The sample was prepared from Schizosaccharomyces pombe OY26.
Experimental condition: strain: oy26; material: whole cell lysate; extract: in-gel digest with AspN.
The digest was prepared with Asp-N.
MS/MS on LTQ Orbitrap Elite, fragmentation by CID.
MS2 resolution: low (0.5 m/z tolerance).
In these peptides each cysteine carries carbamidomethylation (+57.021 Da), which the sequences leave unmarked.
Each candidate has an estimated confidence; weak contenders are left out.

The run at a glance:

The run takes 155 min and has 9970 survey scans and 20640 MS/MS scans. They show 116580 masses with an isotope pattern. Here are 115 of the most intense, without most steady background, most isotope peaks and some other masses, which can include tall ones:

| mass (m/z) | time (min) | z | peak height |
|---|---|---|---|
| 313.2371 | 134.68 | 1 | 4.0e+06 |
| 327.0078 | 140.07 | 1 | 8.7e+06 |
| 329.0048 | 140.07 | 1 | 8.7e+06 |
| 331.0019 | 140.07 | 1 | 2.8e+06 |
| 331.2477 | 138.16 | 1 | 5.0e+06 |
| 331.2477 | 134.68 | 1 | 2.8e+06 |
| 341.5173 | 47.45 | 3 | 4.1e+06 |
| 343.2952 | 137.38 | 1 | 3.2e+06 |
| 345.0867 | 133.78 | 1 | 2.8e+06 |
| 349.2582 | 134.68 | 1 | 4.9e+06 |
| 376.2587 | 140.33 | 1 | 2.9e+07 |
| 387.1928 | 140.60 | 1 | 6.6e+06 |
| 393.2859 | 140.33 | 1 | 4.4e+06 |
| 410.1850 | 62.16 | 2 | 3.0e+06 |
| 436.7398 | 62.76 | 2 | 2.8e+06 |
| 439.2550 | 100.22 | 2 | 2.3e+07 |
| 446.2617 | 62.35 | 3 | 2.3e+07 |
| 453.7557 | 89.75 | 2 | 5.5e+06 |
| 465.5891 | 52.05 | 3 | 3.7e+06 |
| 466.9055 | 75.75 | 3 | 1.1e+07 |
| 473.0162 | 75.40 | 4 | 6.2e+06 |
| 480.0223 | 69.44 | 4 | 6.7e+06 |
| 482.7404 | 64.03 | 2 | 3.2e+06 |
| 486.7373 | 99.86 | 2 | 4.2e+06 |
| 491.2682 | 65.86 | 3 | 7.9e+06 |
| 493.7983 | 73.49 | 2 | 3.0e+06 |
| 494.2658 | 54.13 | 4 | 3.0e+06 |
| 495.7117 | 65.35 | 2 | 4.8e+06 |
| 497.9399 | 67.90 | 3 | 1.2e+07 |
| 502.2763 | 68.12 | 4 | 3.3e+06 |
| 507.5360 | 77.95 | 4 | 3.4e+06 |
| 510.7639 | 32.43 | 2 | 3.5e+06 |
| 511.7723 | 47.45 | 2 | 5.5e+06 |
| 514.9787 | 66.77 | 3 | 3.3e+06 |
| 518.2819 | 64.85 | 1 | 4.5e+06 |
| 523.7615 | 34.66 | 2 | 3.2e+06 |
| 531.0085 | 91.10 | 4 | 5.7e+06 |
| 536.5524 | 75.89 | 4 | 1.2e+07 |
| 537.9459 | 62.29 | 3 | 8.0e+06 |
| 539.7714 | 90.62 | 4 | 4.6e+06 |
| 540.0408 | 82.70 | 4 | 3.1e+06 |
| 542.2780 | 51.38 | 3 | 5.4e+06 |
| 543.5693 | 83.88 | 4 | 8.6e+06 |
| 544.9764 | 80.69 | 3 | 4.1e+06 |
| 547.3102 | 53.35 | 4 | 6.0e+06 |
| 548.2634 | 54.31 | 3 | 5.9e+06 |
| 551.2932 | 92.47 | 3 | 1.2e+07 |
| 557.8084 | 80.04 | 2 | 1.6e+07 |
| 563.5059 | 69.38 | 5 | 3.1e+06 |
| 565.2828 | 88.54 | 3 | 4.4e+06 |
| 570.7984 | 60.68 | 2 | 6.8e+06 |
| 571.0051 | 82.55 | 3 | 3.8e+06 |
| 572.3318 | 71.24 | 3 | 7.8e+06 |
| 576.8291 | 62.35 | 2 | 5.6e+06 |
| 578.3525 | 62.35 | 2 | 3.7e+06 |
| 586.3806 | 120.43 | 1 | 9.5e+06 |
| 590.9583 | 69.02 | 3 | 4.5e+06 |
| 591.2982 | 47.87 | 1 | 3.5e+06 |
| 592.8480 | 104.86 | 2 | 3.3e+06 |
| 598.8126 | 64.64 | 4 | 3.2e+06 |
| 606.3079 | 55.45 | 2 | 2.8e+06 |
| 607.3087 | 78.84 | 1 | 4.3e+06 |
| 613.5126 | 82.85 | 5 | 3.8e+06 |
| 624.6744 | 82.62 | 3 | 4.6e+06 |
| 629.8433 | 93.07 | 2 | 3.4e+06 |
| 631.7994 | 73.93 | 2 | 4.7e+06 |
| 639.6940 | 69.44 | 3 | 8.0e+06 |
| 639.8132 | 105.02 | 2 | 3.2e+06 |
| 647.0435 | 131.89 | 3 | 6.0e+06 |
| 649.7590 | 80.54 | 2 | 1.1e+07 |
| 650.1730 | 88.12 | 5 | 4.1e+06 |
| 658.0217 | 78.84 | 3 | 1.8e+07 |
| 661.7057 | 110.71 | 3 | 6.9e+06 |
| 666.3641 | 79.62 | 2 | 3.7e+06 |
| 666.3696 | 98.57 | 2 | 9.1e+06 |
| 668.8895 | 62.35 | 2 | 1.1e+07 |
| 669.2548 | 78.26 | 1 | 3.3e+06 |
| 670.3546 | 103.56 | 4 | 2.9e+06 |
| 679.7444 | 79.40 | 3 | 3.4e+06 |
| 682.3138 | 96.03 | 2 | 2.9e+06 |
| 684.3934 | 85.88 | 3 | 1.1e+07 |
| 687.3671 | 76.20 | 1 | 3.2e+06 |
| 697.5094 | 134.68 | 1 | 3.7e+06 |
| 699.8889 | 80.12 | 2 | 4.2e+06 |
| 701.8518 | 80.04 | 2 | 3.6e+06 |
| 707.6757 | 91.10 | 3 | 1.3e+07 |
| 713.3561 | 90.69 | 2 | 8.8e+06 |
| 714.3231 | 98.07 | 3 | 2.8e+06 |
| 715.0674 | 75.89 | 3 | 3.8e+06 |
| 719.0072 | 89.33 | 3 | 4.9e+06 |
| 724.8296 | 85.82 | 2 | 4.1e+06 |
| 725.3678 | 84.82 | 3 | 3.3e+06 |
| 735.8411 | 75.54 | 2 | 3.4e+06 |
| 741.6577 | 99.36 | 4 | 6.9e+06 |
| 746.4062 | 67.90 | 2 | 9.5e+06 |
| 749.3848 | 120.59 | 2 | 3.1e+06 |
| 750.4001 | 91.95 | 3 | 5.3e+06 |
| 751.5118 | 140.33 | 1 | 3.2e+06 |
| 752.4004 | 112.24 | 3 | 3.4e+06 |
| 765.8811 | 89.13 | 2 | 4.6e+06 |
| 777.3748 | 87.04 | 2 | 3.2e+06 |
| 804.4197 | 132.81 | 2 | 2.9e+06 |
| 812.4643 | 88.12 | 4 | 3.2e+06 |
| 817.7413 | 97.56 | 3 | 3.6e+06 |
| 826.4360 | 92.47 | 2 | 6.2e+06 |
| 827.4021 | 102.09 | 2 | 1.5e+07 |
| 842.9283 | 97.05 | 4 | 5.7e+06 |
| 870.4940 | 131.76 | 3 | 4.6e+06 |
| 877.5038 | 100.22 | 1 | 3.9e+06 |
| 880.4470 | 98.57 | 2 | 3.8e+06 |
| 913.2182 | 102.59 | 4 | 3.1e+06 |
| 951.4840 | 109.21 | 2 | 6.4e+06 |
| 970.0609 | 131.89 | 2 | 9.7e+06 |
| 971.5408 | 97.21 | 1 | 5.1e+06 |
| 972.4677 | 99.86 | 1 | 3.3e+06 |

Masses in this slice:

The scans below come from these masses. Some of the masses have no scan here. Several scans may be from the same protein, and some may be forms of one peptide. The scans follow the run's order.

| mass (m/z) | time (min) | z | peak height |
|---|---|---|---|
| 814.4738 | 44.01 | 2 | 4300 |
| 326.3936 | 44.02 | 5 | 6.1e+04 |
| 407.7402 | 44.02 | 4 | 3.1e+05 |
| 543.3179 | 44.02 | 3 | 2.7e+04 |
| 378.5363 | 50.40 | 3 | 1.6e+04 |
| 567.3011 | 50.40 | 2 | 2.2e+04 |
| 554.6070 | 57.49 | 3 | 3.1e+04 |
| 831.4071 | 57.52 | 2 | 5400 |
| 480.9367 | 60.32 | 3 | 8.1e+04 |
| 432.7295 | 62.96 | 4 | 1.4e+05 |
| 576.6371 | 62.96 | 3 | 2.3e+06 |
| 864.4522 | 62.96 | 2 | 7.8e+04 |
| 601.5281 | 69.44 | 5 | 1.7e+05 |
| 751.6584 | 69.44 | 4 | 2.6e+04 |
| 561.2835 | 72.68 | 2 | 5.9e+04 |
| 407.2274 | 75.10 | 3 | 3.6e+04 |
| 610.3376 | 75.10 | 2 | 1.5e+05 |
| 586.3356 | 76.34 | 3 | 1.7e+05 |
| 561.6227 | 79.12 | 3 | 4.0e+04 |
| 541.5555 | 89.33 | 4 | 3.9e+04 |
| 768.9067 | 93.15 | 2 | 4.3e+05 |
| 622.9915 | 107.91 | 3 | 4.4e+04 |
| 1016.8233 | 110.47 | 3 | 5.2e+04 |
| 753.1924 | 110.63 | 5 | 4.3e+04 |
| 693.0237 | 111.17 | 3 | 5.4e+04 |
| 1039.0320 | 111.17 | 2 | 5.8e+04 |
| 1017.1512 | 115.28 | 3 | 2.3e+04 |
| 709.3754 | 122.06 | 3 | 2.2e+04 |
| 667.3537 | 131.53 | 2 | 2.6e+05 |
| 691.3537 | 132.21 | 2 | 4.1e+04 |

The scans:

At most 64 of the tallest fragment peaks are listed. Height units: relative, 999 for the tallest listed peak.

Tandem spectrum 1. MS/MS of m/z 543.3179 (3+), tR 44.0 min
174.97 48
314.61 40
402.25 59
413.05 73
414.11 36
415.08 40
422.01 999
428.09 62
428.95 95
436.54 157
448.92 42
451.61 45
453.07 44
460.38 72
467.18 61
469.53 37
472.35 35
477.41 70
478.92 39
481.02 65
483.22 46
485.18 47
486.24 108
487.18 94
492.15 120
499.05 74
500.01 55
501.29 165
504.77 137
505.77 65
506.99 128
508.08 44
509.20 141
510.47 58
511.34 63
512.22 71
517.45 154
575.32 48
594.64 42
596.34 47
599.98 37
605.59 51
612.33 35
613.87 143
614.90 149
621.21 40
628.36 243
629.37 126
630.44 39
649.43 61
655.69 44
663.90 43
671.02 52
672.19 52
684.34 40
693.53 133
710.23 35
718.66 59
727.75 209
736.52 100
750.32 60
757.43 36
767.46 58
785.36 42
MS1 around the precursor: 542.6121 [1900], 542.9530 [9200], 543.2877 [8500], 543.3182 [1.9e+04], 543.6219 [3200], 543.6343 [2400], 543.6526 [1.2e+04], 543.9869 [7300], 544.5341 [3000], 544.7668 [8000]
Peak labels: y3 at 402.25, y5 at 628.36, y6 at 757.43, b5 at 596.34, b7++ at 436.54, b8++ at 501.29, b10++ at 613.87, b12++ at 727.75, y5 isotope at 629.37
ID: LIGRRFKEPEVQR (confident)
From: Iron-sulfur cluster biogenesis chaperone, mitochondrial (ssc1, P22774)

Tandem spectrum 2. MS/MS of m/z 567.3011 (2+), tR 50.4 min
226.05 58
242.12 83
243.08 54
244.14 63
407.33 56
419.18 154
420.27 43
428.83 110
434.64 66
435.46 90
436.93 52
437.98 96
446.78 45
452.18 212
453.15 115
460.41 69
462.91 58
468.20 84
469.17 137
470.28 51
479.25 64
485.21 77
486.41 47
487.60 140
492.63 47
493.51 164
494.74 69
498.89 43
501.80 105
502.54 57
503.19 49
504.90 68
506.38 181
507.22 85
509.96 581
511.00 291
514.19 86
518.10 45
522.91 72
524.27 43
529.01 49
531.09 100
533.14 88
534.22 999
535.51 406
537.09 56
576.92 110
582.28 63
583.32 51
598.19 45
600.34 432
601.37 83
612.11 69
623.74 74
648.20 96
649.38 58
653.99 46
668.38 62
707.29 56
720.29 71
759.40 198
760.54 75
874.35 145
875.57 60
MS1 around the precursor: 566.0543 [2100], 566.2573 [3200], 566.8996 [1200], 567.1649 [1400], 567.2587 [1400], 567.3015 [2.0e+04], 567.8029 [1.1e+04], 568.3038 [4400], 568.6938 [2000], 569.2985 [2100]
Peak labels: y4 at 503.19, y5 at 600.34, y8++ at 509.96, b4 at 534.22, b6 at 759.40, b7 at 874.35, y2-H2O at 242.12, y4-H2O at 485.21, y5-H2O at 582.28, a2 at 244.14, y5 isotope at 601.37, b6 isotope at 760.54
ID: DRYVPKDQL (confident)
From: CRAL-TRIO domain-containing protein C23B6.04c (SPCC23B6.04c, Q9UU99)

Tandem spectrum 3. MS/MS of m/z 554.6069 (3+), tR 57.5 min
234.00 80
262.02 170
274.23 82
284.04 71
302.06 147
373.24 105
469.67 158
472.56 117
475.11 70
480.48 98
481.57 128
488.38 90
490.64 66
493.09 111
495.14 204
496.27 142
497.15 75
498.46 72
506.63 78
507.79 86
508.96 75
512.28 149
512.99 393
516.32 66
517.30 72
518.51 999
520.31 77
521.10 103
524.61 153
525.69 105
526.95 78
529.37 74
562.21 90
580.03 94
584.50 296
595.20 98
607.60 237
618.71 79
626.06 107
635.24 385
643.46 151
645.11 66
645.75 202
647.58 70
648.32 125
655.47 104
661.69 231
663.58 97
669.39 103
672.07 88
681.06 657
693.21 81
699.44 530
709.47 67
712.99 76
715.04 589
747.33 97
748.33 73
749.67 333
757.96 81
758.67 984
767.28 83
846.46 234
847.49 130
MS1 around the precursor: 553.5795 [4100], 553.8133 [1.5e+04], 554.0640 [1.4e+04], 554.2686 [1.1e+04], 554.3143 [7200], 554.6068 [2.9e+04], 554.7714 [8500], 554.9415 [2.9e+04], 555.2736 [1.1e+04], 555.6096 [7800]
Peak labels: y2 at 234.00, y4 at 495.14, y12++ at 681.06, b2 at 302.06, b3 at 373.24, b10++ at 584.50, b11++ at 635.24, b12++ at 715.04, b13++ at 758.67, b2-H2O at 284.04
ID: DWAPKSNRIVTCSQ (fairly confident)
From: Actin-related protein 2/3 complex subunit 1 (arc1, P78774)

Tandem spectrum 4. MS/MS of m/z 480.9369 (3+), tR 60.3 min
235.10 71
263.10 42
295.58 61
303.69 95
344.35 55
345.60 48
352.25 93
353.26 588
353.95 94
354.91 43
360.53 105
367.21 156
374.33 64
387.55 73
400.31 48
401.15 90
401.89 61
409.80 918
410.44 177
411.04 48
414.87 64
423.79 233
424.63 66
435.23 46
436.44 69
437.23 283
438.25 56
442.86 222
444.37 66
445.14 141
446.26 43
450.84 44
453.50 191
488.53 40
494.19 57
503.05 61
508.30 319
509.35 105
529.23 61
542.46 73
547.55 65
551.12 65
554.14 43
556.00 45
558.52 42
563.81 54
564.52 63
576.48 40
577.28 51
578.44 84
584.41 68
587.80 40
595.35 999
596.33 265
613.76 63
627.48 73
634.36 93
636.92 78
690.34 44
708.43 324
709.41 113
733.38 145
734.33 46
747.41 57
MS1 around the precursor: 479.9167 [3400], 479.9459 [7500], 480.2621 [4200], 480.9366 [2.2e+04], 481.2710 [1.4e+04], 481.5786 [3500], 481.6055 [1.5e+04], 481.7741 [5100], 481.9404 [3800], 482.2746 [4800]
Peak labels: y3 at 437.23, y4 at 508.30, y5 at 595.35, y6 at 708.43, y11+++ at 442.86, b3 at 400.31, b5 at 634.36, b6 at 733.38, b6++ at 367.21, b7++ at 423.79, y5-H2O at 577.28, y3 isotope at 438.25, y4 isotope at 509.35, y5 isotope at 596.33, y6 isotope at 709.41, b6 isotope at 734.33
ID: DRKAYVLSAYVR (confident)
From: Actin-related protein 2/3 complex subunit 1 (arc1, P78774)

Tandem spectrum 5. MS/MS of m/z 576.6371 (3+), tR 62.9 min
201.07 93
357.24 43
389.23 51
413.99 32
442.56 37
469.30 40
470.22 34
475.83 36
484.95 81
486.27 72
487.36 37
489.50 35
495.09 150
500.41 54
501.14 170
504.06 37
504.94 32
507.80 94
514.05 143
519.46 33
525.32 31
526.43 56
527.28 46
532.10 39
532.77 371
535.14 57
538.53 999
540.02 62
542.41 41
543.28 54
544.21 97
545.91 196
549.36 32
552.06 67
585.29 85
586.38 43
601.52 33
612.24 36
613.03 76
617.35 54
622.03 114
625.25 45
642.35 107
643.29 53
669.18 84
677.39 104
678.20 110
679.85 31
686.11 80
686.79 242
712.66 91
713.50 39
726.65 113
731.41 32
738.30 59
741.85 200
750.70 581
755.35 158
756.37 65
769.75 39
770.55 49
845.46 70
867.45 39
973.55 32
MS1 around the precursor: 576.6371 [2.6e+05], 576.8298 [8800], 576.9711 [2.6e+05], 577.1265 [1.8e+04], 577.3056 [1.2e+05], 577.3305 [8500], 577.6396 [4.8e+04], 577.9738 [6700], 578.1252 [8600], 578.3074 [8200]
Peak labels: y5 at 543.28, y6 at 642.35, y7 at 755.35, y11++ at 622.03, y12++ at 686.79, y13++ at 750.70, y14+++ at 538.53, b3 at 357.24, b4 at 486.27, b5 at 585.29, b7 at 845.46, b8 at 973.55, b9++ at 544.21, b12++ at 726.65, b12+++ at 484.95, y6-NH3 at 625.25, y12-H2O++ at 677.39, a2 at 201.07, b5 isotope at 586.38, y6 isotope at 643.29, y7 isotope at 756.37
ID: DIKEVPYKIVEHSNG (confident)
From: Iron-sulfur cluster biogenesis chaperone, mitochondrial (ssc1, P22774)

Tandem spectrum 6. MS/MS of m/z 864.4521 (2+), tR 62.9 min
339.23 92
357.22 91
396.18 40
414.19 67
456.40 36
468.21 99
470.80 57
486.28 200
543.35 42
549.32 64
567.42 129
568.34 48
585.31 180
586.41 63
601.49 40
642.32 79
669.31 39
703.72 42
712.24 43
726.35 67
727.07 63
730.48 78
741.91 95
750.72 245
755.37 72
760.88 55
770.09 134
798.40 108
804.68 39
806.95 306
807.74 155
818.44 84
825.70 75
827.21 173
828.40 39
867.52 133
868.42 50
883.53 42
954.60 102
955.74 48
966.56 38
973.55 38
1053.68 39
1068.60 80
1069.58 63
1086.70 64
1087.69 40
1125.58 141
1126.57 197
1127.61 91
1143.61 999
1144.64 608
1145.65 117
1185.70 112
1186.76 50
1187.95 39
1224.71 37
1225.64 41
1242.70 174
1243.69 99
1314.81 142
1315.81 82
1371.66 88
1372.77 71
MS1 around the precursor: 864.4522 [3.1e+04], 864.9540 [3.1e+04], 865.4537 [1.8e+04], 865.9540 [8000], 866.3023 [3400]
The same neutral mass as scan 5, at another charge and at about the same time. Recurring here: scan 5's b3, b4, b5, b8, y5, y6, y7 and y13++.
Peak labels: y4 at 414.19, y5 at 543.35, y6 at 642.32, y7 at 755.37, y8 at 883.53, y10 at 1143.61, y11 at 1242.70, y12 at 1371.66, y13++ at 750.72, y14++ at 806.95, b3 at 357.22, b4 at 486.28, b5 at 585.31, b8 at 973.55, b9 at 1086.70, b10 at 1185.70, b11 at 1314.81, b13++ at 770.09, b14++ at 827.21, y4-H2O at 396.18, y10-H2O at 1125.58, y10-NH3 at 1126.57, y11-H2O at 1224.71, y11-NH3 at 1225.64, b3-H2O at 339.23, b4-H2O at 468.21, b5-H2O at 567.42, b9-H2O at 1068.60, b5 isotope at 586.41, b9 isotope at 1087.69, y10-NH3 isotope at 1127.61, y10 isotope at 1144.64, b10 isotope at 1186.76, y11 isotope at 1243.69, b11 isotope at 1315.81, y12 isotope at 1372.77
ID: DIKEVPYKIVEHSNG (confident)
From: Iron-sulfur cluster biogenesis chaperone, mitochondrial (ssc1, P22774)

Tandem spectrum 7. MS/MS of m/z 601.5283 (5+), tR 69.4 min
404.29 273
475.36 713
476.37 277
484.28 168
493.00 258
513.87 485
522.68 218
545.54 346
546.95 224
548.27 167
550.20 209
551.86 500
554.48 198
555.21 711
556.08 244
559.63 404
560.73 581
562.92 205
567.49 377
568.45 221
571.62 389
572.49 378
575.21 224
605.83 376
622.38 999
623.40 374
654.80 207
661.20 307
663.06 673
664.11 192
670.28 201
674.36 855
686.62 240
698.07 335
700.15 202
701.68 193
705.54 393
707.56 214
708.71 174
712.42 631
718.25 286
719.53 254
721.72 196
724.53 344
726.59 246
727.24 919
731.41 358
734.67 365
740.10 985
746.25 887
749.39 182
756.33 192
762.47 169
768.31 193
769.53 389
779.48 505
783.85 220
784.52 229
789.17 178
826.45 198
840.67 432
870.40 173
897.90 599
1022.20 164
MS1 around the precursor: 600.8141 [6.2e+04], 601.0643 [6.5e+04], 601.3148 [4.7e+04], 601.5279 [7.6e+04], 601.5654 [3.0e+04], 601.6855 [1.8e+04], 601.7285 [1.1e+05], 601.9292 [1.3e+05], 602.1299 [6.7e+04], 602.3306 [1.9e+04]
Peak labels: y3 at 404.29, y4 at 475.36, y5 at 622.38, y6 at 769.53, y7 at 870.40, y12++ at 719.53, y18+++ at 698.07, b8 at 826.45, b14++ at 734.67, b16++ at 840.67, b17++ at 897.90, b20+++ at 712.42, b10++ or y8++ at 493.00, y17+++ or b19+++ at 674.36, y4 isotope at 476.37, y5 isotope at 623.40
ID: DGERLVGVSAKRQAVINPENTFFATKR (confident)
From: Iron-sulfur cluster biogenesis chaperone, mitochondrial (ssc1, P22774)

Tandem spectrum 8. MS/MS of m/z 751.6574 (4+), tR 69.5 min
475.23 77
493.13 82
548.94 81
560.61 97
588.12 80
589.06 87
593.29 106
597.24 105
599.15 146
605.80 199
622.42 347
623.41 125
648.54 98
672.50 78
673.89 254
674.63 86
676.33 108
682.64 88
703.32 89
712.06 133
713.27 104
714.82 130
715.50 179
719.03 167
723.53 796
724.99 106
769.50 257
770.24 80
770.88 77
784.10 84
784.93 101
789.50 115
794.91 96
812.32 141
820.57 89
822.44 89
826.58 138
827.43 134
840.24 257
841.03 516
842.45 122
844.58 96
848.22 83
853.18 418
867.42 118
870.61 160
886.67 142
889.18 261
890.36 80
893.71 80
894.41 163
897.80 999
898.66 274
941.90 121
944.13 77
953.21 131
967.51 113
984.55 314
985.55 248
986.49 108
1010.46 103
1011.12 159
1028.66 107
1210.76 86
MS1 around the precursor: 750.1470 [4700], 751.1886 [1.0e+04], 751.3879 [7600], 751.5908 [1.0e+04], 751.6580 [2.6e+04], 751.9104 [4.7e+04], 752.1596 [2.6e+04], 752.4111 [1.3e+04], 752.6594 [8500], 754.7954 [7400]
Same neutral mass as scan 7, in a different charge state and at about the same time. The peaks in common include that scan's b8, b17++, y4, y5, y6 and y7.
Peak labels: y4 at 475.23, y5 at 622.42, y6 at 769.50, y7 at 870.61, y10 at 1210.76, b8 at 826.58, b15++ at 784.10, b17++ at 897.80, b26+++ at 944.13, b10-NH3 or y8-NH3 at 967.51, y8 or b10 at 984.55, y17++ or b19++ at 1010.46, y5 isotope at 623.41
ID: DGERLVGVSAKRQAVINPENTFFATKR (fairly confident)
From: Iron-sulfur cluster biogenesis chaperone, mitochondrial (ssc1, P22774)

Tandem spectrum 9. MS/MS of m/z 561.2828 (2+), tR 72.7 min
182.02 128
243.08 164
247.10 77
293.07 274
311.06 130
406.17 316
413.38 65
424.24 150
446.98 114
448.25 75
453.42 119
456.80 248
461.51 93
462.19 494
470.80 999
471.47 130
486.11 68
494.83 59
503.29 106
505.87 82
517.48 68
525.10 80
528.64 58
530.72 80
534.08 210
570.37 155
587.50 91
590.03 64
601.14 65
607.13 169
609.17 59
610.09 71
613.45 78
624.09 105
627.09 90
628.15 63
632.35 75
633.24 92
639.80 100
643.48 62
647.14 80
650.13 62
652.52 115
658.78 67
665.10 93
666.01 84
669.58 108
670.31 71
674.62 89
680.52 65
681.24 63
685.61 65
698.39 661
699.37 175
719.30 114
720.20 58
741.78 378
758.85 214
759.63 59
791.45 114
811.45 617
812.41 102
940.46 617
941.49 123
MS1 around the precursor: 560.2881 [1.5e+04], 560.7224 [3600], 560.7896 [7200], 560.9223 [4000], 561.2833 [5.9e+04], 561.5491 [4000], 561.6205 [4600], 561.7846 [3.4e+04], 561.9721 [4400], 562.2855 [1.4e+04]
Peak labels: y1 at 182.02, y2 at 311.06, y3 at 424.24, b5 at 570.37, b6 at 698.39, b7 at 811.45, b8 at 940.46, b8++ at 470.80, y2-H2O at 293.07, b6-NH3 at 681.24, a6 at 670.31, y3-H2O or b7++ at 406.17, b6 isotope at 699.37, b7 isotope at 812.41, b8 isotope at 941.49
ID: DARNLQLEY (confident)
From: Protein phosphatase 2C homolog 2 (ptc2, Q09172)

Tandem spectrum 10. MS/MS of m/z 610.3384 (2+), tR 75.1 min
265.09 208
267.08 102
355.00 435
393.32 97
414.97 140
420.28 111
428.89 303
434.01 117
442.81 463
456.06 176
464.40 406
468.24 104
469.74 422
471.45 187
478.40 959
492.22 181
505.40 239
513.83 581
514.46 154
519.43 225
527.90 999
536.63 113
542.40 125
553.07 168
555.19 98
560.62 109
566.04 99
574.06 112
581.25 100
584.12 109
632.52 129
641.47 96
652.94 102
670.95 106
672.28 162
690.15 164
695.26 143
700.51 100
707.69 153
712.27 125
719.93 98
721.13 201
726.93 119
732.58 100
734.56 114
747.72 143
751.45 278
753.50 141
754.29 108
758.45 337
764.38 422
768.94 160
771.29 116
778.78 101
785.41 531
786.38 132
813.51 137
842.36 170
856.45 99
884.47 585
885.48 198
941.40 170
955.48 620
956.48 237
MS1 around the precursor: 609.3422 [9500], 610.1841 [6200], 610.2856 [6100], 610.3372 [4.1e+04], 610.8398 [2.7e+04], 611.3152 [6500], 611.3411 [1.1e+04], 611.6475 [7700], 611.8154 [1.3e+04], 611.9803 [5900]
Peak labels: y2 at 265.09, y7 at 734.56, b6 at 672.28, b7 at 785.41, b8 at 884.47, b8++ at 442.81, b9 at 955.48, b9++ at 478.40, b10++ at 527.90, b4-H2O at 468.24, b7 isotope at 786.38, b8 isotope at 885.48, b9 isotope at 956.48
ID: DKKNDAIVAVF (confident)
From: Iron-sulfur cluster biogenesis chaperone, mitochondrial (ssc1, P22774)

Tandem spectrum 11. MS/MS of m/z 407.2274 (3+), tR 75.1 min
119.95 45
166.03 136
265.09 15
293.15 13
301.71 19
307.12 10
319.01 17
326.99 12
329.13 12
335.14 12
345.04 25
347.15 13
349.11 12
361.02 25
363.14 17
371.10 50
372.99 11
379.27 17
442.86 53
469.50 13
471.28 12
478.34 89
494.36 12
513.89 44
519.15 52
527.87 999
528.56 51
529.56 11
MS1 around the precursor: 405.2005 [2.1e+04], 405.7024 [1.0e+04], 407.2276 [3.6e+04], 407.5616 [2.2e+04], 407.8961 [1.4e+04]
The same neutral mass as scan 10, at another charge and at about the same time. The peaks in common include scan 10's b8++, b9++ and b10++.
Peak labels: y1 at 166.03, b8++ at 442.86, b9++ at 478.34, b10++ at 527.87, imm. F at 119.95
ID: DKKNDAIVAVF (fairly confident)
From: Iron-sulfur cluster biogenesis chaperone, mitochondrial (ssc1, P22774)

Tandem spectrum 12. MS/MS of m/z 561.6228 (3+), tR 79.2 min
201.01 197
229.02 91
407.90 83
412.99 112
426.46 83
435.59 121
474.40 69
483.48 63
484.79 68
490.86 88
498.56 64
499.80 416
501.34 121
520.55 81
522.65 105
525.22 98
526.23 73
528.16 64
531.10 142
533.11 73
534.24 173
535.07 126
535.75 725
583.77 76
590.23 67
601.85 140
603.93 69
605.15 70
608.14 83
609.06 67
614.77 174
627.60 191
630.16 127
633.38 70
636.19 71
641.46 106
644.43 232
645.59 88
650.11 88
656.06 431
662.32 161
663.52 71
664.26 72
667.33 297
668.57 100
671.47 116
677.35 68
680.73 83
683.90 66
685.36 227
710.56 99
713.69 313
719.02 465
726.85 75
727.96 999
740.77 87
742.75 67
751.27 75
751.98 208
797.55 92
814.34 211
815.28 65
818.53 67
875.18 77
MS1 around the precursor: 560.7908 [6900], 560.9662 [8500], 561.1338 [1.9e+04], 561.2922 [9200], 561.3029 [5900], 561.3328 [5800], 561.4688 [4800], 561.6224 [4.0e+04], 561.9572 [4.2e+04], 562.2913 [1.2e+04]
Peak labels: y5 at 667.33, y6 at 814.34, y6++ at 407.90, y8++ at 499.80, y11++ at 671.47, y12++ at 727.96, b2 at 229.02, b6 at 685.36, b8++ at 435.59, b10++ at 601.85, b13++ at 751.27, y12-H2O++ at 719.02, b8-H2O++ at 426.46, a2 at 201.01, y6 isotope at 815.28
ID: DIIKSQPSFWKGNY (confident)
From: Protein phosphatase 2C homolog 2 (ptc2, Q09172)

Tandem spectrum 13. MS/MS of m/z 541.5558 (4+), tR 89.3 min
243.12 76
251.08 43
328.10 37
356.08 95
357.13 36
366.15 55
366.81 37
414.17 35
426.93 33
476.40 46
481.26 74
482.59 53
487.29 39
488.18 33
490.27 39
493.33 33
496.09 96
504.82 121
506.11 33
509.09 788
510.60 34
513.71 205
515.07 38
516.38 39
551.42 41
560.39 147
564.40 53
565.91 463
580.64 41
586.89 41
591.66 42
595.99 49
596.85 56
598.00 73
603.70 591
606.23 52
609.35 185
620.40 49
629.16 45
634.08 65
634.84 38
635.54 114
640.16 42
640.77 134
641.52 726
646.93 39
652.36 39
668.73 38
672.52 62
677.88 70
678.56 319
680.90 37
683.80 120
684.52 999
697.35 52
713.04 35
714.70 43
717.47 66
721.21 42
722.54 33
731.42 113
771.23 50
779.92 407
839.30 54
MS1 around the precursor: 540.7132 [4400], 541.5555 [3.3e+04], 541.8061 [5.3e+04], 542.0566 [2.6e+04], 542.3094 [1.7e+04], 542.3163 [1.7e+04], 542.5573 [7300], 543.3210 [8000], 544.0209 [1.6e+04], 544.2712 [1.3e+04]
Peak labels: y4 at 487.29, y6 at 731.42, y8++ at 496.09, y9++ at 560.39, y13++ at 779.92, y14+++ at 565.91, y15+++ at 603.70, b2 at 243.12, b3 at 356.08, b5 at 606.23, b9-H2O++ at 513.71, a3 at 328.10
ID: [Acetyl]-AELLHPNKVEMKPFLKNL (confident)
From: tRNA (guanine(37)-N(1))-methyltransferase (trm5, Q8TFG7)

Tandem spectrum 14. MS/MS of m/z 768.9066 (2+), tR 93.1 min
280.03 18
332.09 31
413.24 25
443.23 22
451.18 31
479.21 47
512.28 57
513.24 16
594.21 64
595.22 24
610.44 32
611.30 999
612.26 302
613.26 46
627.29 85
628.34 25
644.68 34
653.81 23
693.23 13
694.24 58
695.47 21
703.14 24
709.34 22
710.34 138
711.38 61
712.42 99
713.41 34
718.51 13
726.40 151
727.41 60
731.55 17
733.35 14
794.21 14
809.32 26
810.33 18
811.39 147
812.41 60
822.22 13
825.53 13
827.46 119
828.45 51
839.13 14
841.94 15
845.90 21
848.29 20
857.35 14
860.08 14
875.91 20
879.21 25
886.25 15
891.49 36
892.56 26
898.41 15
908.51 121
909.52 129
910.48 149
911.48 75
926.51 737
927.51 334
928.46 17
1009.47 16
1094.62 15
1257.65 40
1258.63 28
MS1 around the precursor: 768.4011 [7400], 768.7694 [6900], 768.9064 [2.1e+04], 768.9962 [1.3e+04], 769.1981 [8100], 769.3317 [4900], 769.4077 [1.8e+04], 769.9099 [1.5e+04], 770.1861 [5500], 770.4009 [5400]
Peak labels: y3 at 443.23, y5 at 611.30, y6 at 710.34, y7 at 811.39, y8 at 910.48, b6 at 627.29, b7 at 726.40, b8 at 827.46, b9 at 926.51, b11 at 1094.62, b12 at 1257.65, y5-NH3 at 594.21, b6-NH3 at 610.44, b7-NH3 at 709.34, b9-H2O at 908.51, b9-NH3 at 909.52, y5-NH3 isotope at 595.22, y5 isotope at 612.26, b6 isotope at 628.34, b7 isotope at 727.41, y7 isotope at 812.41, b8 isotope at 828.45, y8 isotope at 911.48, b9 isotope at 927.51, b12 isotope at 1258.63
ID: DVKNAVVTVPAYFN (confident)
From: Iron-sulfur cluster biogenesis chaperone, mitochondrial (ssc1, P22774)

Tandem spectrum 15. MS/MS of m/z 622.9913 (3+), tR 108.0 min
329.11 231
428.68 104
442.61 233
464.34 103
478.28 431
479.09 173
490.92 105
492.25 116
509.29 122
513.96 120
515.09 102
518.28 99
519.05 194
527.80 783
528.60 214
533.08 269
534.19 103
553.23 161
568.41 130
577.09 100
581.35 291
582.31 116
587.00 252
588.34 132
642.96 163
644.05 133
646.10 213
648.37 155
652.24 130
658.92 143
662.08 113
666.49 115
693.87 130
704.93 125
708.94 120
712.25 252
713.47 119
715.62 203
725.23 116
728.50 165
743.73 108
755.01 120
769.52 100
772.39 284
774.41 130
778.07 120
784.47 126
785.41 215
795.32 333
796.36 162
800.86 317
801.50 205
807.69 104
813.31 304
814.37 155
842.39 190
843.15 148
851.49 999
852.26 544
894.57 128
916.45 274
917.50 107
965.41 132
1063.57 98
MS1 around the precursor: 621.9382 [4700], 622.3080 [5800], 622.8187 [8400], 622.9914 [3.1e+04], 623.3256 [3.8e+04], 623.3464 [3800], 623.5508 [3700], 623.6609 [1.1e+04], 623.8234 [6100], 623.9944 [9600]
Relative to scan 10, this peptide measures about 647.29 Da heavier. Shared peaks include that scan's b7, b9++ and b10++.
Peak labels: y7 at 666.49, y8 at 813.31, b7 at 785.41, b9++ at 478.28, b10++ at 527.80, b12++ at 658.92, b13++ at 715.62, b15++ at 772.39, b16++ at 800.86, b17++ at 851.49, y8-H2O at 795.32, y8-H2O isotope at 796.36, y8 isotope at 814.37
ID: DKKNDAIVAVFDLGGGTF (confident)
From: Iron-sulfur cluster biogenesis chaperone, mitochondrial (ssc1, P22774)

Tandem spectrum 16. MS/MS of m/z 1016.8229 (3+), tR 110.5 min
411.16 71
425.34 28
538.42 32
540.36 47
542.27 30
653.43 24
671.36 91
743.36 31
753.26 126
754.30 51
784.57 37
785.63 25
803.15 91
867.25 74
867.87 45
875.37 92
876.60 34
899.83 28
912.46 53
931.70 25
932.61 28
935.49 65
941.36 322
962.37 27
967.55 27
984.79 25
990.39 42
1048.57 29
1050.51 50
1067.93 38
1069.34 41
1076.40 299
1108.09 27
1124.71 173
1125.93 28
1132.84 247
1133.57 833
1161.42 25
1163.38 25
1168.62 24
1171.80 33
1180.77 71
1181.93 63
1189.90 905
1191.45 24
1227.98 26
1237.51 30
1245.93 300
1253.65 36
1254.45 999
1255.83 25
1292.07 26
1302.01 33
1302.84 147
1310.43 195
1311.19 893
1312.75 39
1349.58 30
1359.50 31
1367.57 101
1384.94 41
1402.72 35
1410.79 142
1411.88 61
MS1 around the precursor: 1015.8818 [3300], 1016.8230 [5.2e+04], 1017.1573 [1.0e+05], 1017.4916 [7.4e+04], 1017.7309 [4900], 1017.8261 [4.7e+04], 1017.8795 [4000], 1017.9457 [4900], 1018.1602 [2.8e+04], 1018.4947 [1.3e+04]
Peak labels: y8 at 875.37, y11 at 1161.42, y13 at 1349.58, y14++ at 753.26, y15++ at 803.15, y17++ at 941.36, y20++ at 1076.40, y21++ at 1132.84, y22++ at 1189.90, y23++ at 1254.45, y24++ at 1310.43, y25++ at 1367.57, y26++ at 1410.79, b5 at 542.27, b6 at 671.36, b7 at 784.57, b11 at 1168.62, b4-H2O at 411.16, b6-H2O at 653.43
ID: DISILELNNGVFEVRSTNGDTHLGGEDF (confident)
From: Iron-sulfur cluster biogenesis chaperone, mitochondrial (ssc1, P22774)

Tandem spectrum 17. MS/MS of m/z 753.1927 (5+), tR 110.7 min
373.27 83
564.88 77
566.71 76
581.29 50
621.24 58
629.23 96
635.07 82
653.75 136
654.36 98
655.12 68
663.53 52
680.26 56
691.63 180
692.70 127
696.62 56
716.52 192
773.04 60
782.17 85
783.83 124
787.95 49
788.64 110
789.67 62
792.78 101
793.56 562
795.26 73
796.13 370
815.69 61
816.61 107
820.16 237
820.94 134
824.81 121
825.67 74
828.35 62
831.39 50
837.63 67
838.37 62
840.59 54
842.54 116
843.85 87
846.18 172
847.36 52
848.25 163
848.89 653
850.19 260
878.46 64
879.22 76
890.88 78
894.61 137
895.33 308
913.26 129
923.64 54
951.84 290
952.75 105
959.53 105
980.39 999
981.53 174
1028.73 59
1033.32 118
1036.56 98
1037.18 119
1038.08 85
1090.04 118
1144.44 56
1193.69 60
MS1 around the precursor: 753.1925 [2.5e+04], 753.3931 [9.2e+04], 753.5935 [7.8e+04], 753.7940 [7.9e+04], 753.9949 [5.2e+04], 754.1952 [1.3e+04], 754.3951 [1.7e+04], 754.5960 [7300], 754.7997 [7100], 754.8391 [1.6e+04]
Peak labels: y5 at 581.29, y8 at 840.59, y17++ at 951.84, y17+++ at 635.07, y18++ at 980.39, y18+++ at 653.75, y19++ at 1036.56, y19+++ at 691.63, y21++ at 1144.44, y23+++ at 824.81, b3 at 373.27, b7 at 842.54, b10++ at 564.88, b14++ at 782.17, b15++ at 846.18, b18++ at 959.53, b19++ at 1033.32, b20++ at 1090.04, b22+++ at 793.56
ID: DAWLEARGKTYSPSQIGGFILSKMRETASTYLGK (confident)
From: Iron-sulfur cluster biogenesis chaperone, mitochondrial (ssc1, P22774)

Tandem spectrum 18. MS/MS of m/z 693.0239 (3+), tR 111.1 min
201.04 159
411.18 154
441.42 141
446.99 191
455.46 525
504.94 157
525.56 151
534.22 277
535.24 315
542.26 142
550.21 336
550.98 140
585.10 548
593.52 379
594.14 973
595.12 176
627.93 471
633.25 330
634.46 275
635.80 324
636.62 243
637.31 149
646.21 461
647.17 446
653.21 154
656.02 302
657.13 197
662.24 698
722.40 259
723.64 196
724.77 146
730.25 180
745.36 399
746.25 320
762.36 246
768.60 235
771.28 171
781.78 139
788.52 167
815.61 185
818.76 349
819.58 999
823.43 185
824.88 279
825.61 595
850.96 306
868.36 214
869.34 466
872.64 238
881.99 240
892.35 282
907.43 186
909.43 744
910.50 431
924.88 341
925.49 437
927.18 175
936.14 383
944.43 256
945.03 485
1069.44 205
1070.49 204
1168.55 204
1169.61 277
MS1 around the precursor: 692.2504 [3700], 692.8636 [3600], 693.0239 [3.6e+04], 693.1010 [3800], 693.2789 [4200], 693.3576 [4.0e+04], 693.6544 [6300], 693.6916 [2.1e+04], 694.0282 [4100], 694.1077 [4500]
Relative to scan 16, the neutral mass is about 971.40 Da lighter. Recurring here: that scan's b5 and b11. Moved by the same mass, divided by the ion's charge: that scan's y17++ to 455.46 (y8++ here), y23++ to 768.60 (y14++ here), y24++ to 824.88 (y15++ here), y26++ to 924.88 (y17++ here).
Peak labels: y5 at 534.22, y6 at 633.25, y7 at 762.36, y8 at 909.43, y8++ at 455.46, y9++ at 504.94, y14++ at 768.60, y15++ at 824.88, y17++ at 924.88, b5 at 542.26, b10 at 1069.44, b10++ at 535.24, b11 at 1168.55, b11++ at 585.10, b17++ at 944.43, y8-NH3 at 892.35, y16-H2O++ at 872.64, b4-H2O at 411.18, a2 at 201.04, y8 isotope at 910.50
ID: DISILELNNGVFEVRSTNG (confident)
From: Iron-sulfur cluster biogenesis chaperone, mitochondrial (ssc1, P22774)

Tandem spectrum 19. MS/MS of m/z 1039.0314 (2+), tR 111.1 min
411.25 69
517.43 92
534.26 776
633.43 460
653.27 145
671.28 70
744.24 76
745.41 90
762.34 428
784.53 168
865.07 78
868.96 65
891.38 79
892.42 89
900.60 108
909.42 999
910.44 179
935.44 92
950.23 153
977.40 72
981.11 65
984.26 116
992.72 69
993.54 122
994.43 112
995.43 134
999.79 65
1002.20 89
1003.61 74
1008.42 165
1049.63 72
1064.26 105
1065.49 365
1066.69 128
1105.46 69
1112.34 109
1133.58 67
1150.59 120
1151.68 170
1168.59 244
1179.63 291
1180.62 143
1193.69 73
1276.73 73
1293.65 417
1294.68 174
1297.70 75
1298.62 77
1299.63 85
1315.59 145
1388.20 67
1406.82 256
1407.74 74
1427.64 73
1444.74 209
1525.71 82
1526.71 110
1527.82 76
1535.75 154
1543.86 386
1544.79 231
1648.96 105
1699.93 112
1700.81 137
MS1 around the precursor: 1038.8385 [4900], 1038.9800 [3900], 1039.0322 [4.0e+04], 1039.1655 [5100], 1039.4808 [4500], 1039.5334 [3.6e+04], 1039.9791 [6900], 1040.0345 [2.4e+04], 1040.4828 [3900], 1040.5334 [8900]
Same neutral mass as scan 18, in a different charge state and at about the same time. Shared peaks include that scan's b11, y5, y6, y7 and y8.
Peak labels: y5 at 534.26, y6 at 633.43, y7 at 762.34, y8 at 909.42, y9 at 1008.42, y10 at 1065.49, y11 at 1179.63, y12 at 1293.65, y13 at 1406.82, y14 at 1535.75, y15 at 1648.96, b6 at 671.28, b7 at 784.53, b11 at 1168.59, b12 at 1315.59, b13 at 1444.74, b14 at 1543.86, b15 at 1699.93, y7-H2O at 744.24, y7-NH3 at 745.41, y8-H2O at 891.38, y8-NH3 at 892.42, y12-NH3 at 1276.73, b4-H2O at 411.25, b6-H2O at 653.27, b9-NH3 at 995.43, b11-H2O at 1150.59, b11-NH3 at 1151.68, b12-H2O at 1297.70, b12-NH3 at 1298.62, b13-NH3 at 1427.64, b14-H2O at 1525.71, b14-NH3 at 1526.71, y8 isotope at 910.44, y11 isotope at 1180.62, y12 isotope at 1294.68, y13 isotope at 1407.74, b14-NH3 isotope at 1527.82, b14 isotope at 1544.79, b15 isotope at 1700.81
ID: DISILELNNGVFEVRSTNG (confident)
From: Iron-sulfur cluster biogenesis chaperone, mitochondrial (ssc1, P22774)

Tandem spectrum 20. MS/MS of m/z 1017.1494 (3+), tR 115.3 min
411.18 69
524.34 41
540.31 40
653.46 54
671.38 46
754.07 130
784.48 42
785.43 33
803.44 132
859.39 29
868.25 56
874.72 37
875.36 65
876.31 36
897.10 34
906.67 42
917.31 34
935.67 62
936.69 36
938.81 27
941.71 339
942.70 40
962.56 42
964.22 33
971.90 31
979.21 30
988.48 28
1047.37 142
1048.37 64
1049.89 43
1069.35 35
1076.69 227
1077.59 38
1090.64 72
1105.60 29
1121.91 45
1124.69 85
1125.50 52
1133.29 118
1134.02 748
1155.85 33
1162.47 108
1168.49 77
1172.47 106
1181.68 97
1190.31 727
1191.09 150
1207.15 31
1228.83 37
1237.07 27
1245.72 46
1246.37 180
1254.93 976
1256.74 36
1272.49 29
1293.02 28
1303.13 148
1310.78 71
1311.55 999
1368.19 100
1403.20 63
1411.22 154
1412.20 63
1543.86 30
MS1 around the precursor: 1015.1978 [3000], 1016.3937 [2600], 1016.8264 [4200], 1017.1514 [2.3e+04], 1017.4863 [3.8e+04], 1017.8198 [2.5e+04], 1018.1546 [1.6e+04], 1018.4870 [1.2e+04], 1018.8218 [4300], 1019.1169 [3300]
Against scan 16, this peptide measures about 0.98 Da heavier. Recurring here: scan 16's b11, y8, y15++, y17++, y20++, y21++, y22++ and y26++.
Peak labels: y8 at 875.36, y10 at 1047.37, y11 at 1162.47, y14++ at 754.07, y15++ at 803.44, y17++ at 941.71, y20++ at 1076.69, y21++ at 1133.29, y22++ at 1190.31, y24++ at 1311.55, y26++ at 1411.22, b6 at 671.38, b7 at 784.48, b11 at 1168.49, b14 at 1543.86, b22++ at 1207.15, y12-NH3 at 1246.37, y21-H2O++ at 1124.69, b4-H2O at 411.18, y23++ or b23-H2O++ at 1254.93, y8 isotope at 876.31, y10 isotope at 1048.37
ID: DISILELNNGVFEVRSTN[Deamidated]GDTHLGGEDF (fairly confident)
From: Iron-sulfur cluster biogenesis chaperone, mitochondrial (ssc1, P22774)

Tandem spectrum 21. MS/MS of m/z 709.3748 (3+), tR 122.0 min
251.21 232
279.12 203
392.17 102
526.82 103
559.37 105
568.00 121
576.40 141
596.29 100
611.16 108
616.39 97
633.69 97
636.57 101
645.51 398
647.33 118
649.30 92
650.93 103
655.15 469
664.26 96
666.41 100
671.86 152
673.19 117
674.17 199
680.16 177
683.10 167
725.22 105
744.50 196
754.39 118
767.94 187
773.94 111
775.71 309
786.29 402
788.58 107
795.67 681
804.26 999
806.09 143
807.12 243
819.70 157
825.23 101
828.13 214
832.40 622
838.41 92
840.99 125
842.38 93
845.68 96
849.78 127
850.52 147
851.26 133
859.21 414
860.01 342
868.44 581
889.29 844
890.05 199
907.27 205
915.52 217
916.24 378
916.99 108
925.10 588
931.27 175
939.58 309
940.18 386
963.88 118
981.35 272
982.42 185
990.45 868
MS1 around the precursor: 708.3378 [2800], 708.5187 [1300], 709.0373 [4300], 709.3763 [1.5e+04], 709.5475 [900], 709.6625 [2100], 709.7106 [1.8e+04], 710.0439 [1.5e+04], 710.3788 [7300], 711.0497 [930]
Peak labels: y11++ at 645.51, y14++ at 804.26, y15++ at 868.44, b2 at 279.12, b3 at 392.17, b9++ at 526.82, b10++ at 576.40, b14++ at 832.40, b15++ at 889.29, b16++ at 939.58, b17++ at 990.45, y5-H2O or b5-H2O at 559.37, y13++ or b13++ at 775.71
ID: DYLQGLFSKVLERLNTTE (confident)
From: Casein kinase I homolog 1 (cki1, P40233)

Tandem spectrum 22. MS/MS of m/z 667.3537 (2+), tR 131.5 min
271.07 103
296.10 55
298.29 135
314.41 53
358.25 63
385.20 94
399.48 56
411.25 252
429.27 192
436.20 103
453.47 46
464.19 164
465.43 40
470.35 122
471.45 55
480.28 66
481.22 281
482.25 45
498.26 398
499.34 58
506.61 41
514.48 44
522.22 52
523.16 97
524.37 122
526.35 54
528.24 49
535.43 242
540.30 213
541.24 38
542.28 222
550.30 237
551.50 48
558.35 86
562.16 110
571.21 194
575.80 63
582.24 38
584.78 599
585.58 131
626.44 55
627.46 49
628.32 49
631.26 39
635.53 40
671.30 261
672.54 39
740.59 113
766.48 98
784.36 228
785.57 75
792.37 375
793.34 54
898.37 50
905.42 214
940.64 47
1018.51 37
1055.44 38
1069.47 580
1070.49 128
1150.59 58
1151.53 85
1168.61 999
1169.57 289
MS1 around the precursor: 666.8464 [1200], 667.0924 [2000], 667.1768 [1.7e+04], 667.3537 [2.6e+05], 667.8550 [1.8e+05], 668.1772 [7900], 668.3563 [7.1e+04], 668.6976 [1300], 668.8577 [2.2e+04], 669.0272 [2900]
Compared with scan 19, the neutral mass is about 743.36 Da lighter. Recurring here: that scan's b6, b7 and b11. Shifted by that mass: scan 19's y11 to 436.20 (y4 here), y12 to 550.30 (y5 here), y14 to 792.37 (y7 here), y15 to 905.42 (y8 here).
Peak labels: y4 at 436.20, y5 at 550.30, y7 at 792.37, y8 at 905.42, y9 at 1018.51, b4 at 429.27, b5 at 542.28, b6 at 671.30, b7 at 784.36, b8 at 898.37, b10 at 1069.47, b11 at 1168.61, b4-H2O at 411.25, b5-H2O at 524.37, b7-H2O at 766.48, b11-H2O at 1150.59, b11-NH3 at 1151.53, y7 isotope at 793.34, b10 isotope at 1070.49, b11 isotope at 1169.57
ID: DISILELNNGVF (confident)
From: Iron-sulfur cluster biogenesis chaperone, mitochondrial (ssc1, P22774)

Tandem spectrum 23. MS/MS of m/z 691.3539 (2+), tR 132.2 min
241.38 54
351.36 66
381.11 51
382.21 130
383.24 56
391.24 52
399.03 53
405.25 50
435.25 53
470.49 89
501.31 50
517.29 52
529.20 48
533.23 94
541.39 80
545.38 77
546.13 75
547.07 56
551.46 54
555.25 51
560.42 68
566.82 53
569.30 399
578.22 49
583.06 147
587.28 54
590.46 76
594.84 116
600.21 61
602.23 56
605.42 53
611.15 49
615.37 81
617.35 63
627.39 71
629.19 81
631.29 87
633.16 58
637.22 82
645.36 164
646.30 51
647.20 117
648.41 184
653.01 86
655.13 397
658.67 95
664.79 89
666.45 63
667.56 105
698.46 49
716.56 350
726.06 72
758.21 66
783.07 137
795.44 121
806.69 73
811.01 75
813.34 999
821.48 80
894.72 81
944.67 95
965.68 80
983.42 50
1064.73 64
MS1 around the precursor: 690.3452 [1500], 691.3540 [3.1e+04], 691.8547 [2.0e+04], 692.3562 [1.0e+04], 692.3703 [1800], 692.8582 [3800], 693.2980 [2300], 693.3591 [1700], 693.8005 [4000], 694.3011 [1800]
Peak labels: y7 at 666.45, y8 at 813.34, b5 at 470.49, b6 at 569.30, b7 at 716.56, b9 at 944.67, y7-H2O at 648.41, y8-H2O at 795.44, y10-H2O at 965.68, y11-H2O at 1064.73, b7-H2O at 698.46, a6 at 541.39
ID: DAIVAVFDLGGGTF (confident)
From: Iron-sulfur cluster biogenesis chaperone, mitochondrial (ssc1, P22774)

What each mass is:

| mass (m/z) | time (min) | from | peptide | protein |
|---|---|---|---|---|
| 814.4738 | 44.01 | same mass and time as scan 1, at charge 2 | LIGRRFKEPEVQR | ssc1 |
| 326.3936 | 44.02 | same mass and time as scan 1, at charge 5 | LIGRRFKEPEVQR | ssc1 |
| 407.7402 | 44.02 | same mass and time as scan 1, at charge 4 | LIGRRFKEPEVQR | ssc1 |
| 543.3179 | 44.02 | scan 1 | LIGRRFKEPEVQR | ssc1 |
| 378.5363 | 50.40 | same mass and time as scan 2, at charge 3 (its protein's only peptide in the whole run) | DRYVPKDQL | SPCC23B6.04c (rests on one peptide) |
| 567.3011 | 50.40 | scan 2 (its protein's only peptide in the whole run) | DRYVPKDQL | SPCC23B6.04c (rests on one peptide) |
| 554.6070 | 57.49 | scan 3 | DWAPKSNRIVTCSQ | arc1 |
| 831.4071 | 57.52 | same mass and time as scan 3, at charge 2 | DWAPKSNRIVTCSQ | arc1 |
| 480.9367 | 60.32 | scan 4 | DRKAYVLSAYVR | arc1 |
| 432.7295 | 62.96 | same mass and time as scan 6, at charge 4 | DIKEVPYKIVEHSNG | ssc1 |
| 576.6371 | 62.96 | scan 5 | DIKEVPYKIVEHSNG | ssc1 |
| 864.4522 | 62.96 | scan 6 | DIKEVPYKIVEHSNG | ssc1 |
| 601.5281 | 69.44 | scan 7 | DGERLVGVSAKRQAVINPENTFFATKR | ssc1 |
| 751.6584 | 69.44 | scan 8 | DGERLVGVSAKRQAVINPENTFFATKR | ssc1 |
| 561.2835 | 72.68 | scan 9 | DARNLQLEY | ptc2 |
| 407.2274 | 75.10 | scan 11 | DKKNDAIVAVF | ssc1 |
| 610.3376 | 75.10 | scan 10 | DKKNDAIVAVF | ssc1 |
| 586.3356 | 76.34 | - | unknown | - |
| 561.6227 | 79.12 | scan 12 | DIIKSQPSFWKGNY | ptc2 |
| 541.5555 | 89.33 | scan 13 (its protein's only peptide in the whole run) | [Acetyl]-AELLHPNKVEMKPFLKNL | trm5 (rests on one peptide) |
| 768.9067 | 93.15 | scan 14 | DVKNAVVTVPAYFN | ssc1 |
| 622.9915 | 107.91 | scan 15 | DKKNDAIVAVFDLGGGTF | ssc1 |
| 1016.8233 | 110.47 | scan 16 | DISILELNNGVFEVRSTNGDTHLGGEDF | ssc1 |
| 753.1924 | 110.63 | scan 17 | DAWLEARGKTYSPSQIGGFILSKMRETASTYLGK | ssc1 |
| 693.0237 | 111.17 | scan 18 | DISILELNNGVFEVRSTNG | ssc1 |
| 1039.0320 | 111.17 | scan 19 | DISILELNNGVFEVRSTNG | ssc1 |
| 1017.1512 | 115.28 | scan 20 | DISILELNNGVFEVRSTN[Deamidated]GDTHLGGEDF | ssc1 |
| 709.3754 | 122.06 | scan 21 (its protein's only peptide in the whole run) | DYLQGLFSKVLERLNTTE | cki1 (rests on one peptide) |
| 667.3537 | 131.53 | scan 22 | DISILELNNGVF | ssc1 |
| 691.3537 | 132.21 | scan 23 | DAIVAVFDLGGGTF | ssc1 |

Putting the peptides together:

- Scans 1, 5, 6, 7, 8, 10, 11, 14, 15, 16, 17, 18, 19, 20, 22 and 23: 11 peptides of Iron-sulfur cluster biogenesis chaperone, mitochondrial (ssc1, P22774). These scans cover residues 93-195 and 230-275 of its 674 residues.
- Scans 3 and 4: 2 peptides of Actin-related protein 2/3 complex subunit 1 (arc1, P78774). These scans cover residues 62-75 and 167-178 of its 377 residues.
- Scans 9 and 12: 2 peptides of Protein phosphatase 2C homolog 2 (ptc2, Q09172). These scans cover residues 80-93 and 331-339 of its 370 residues.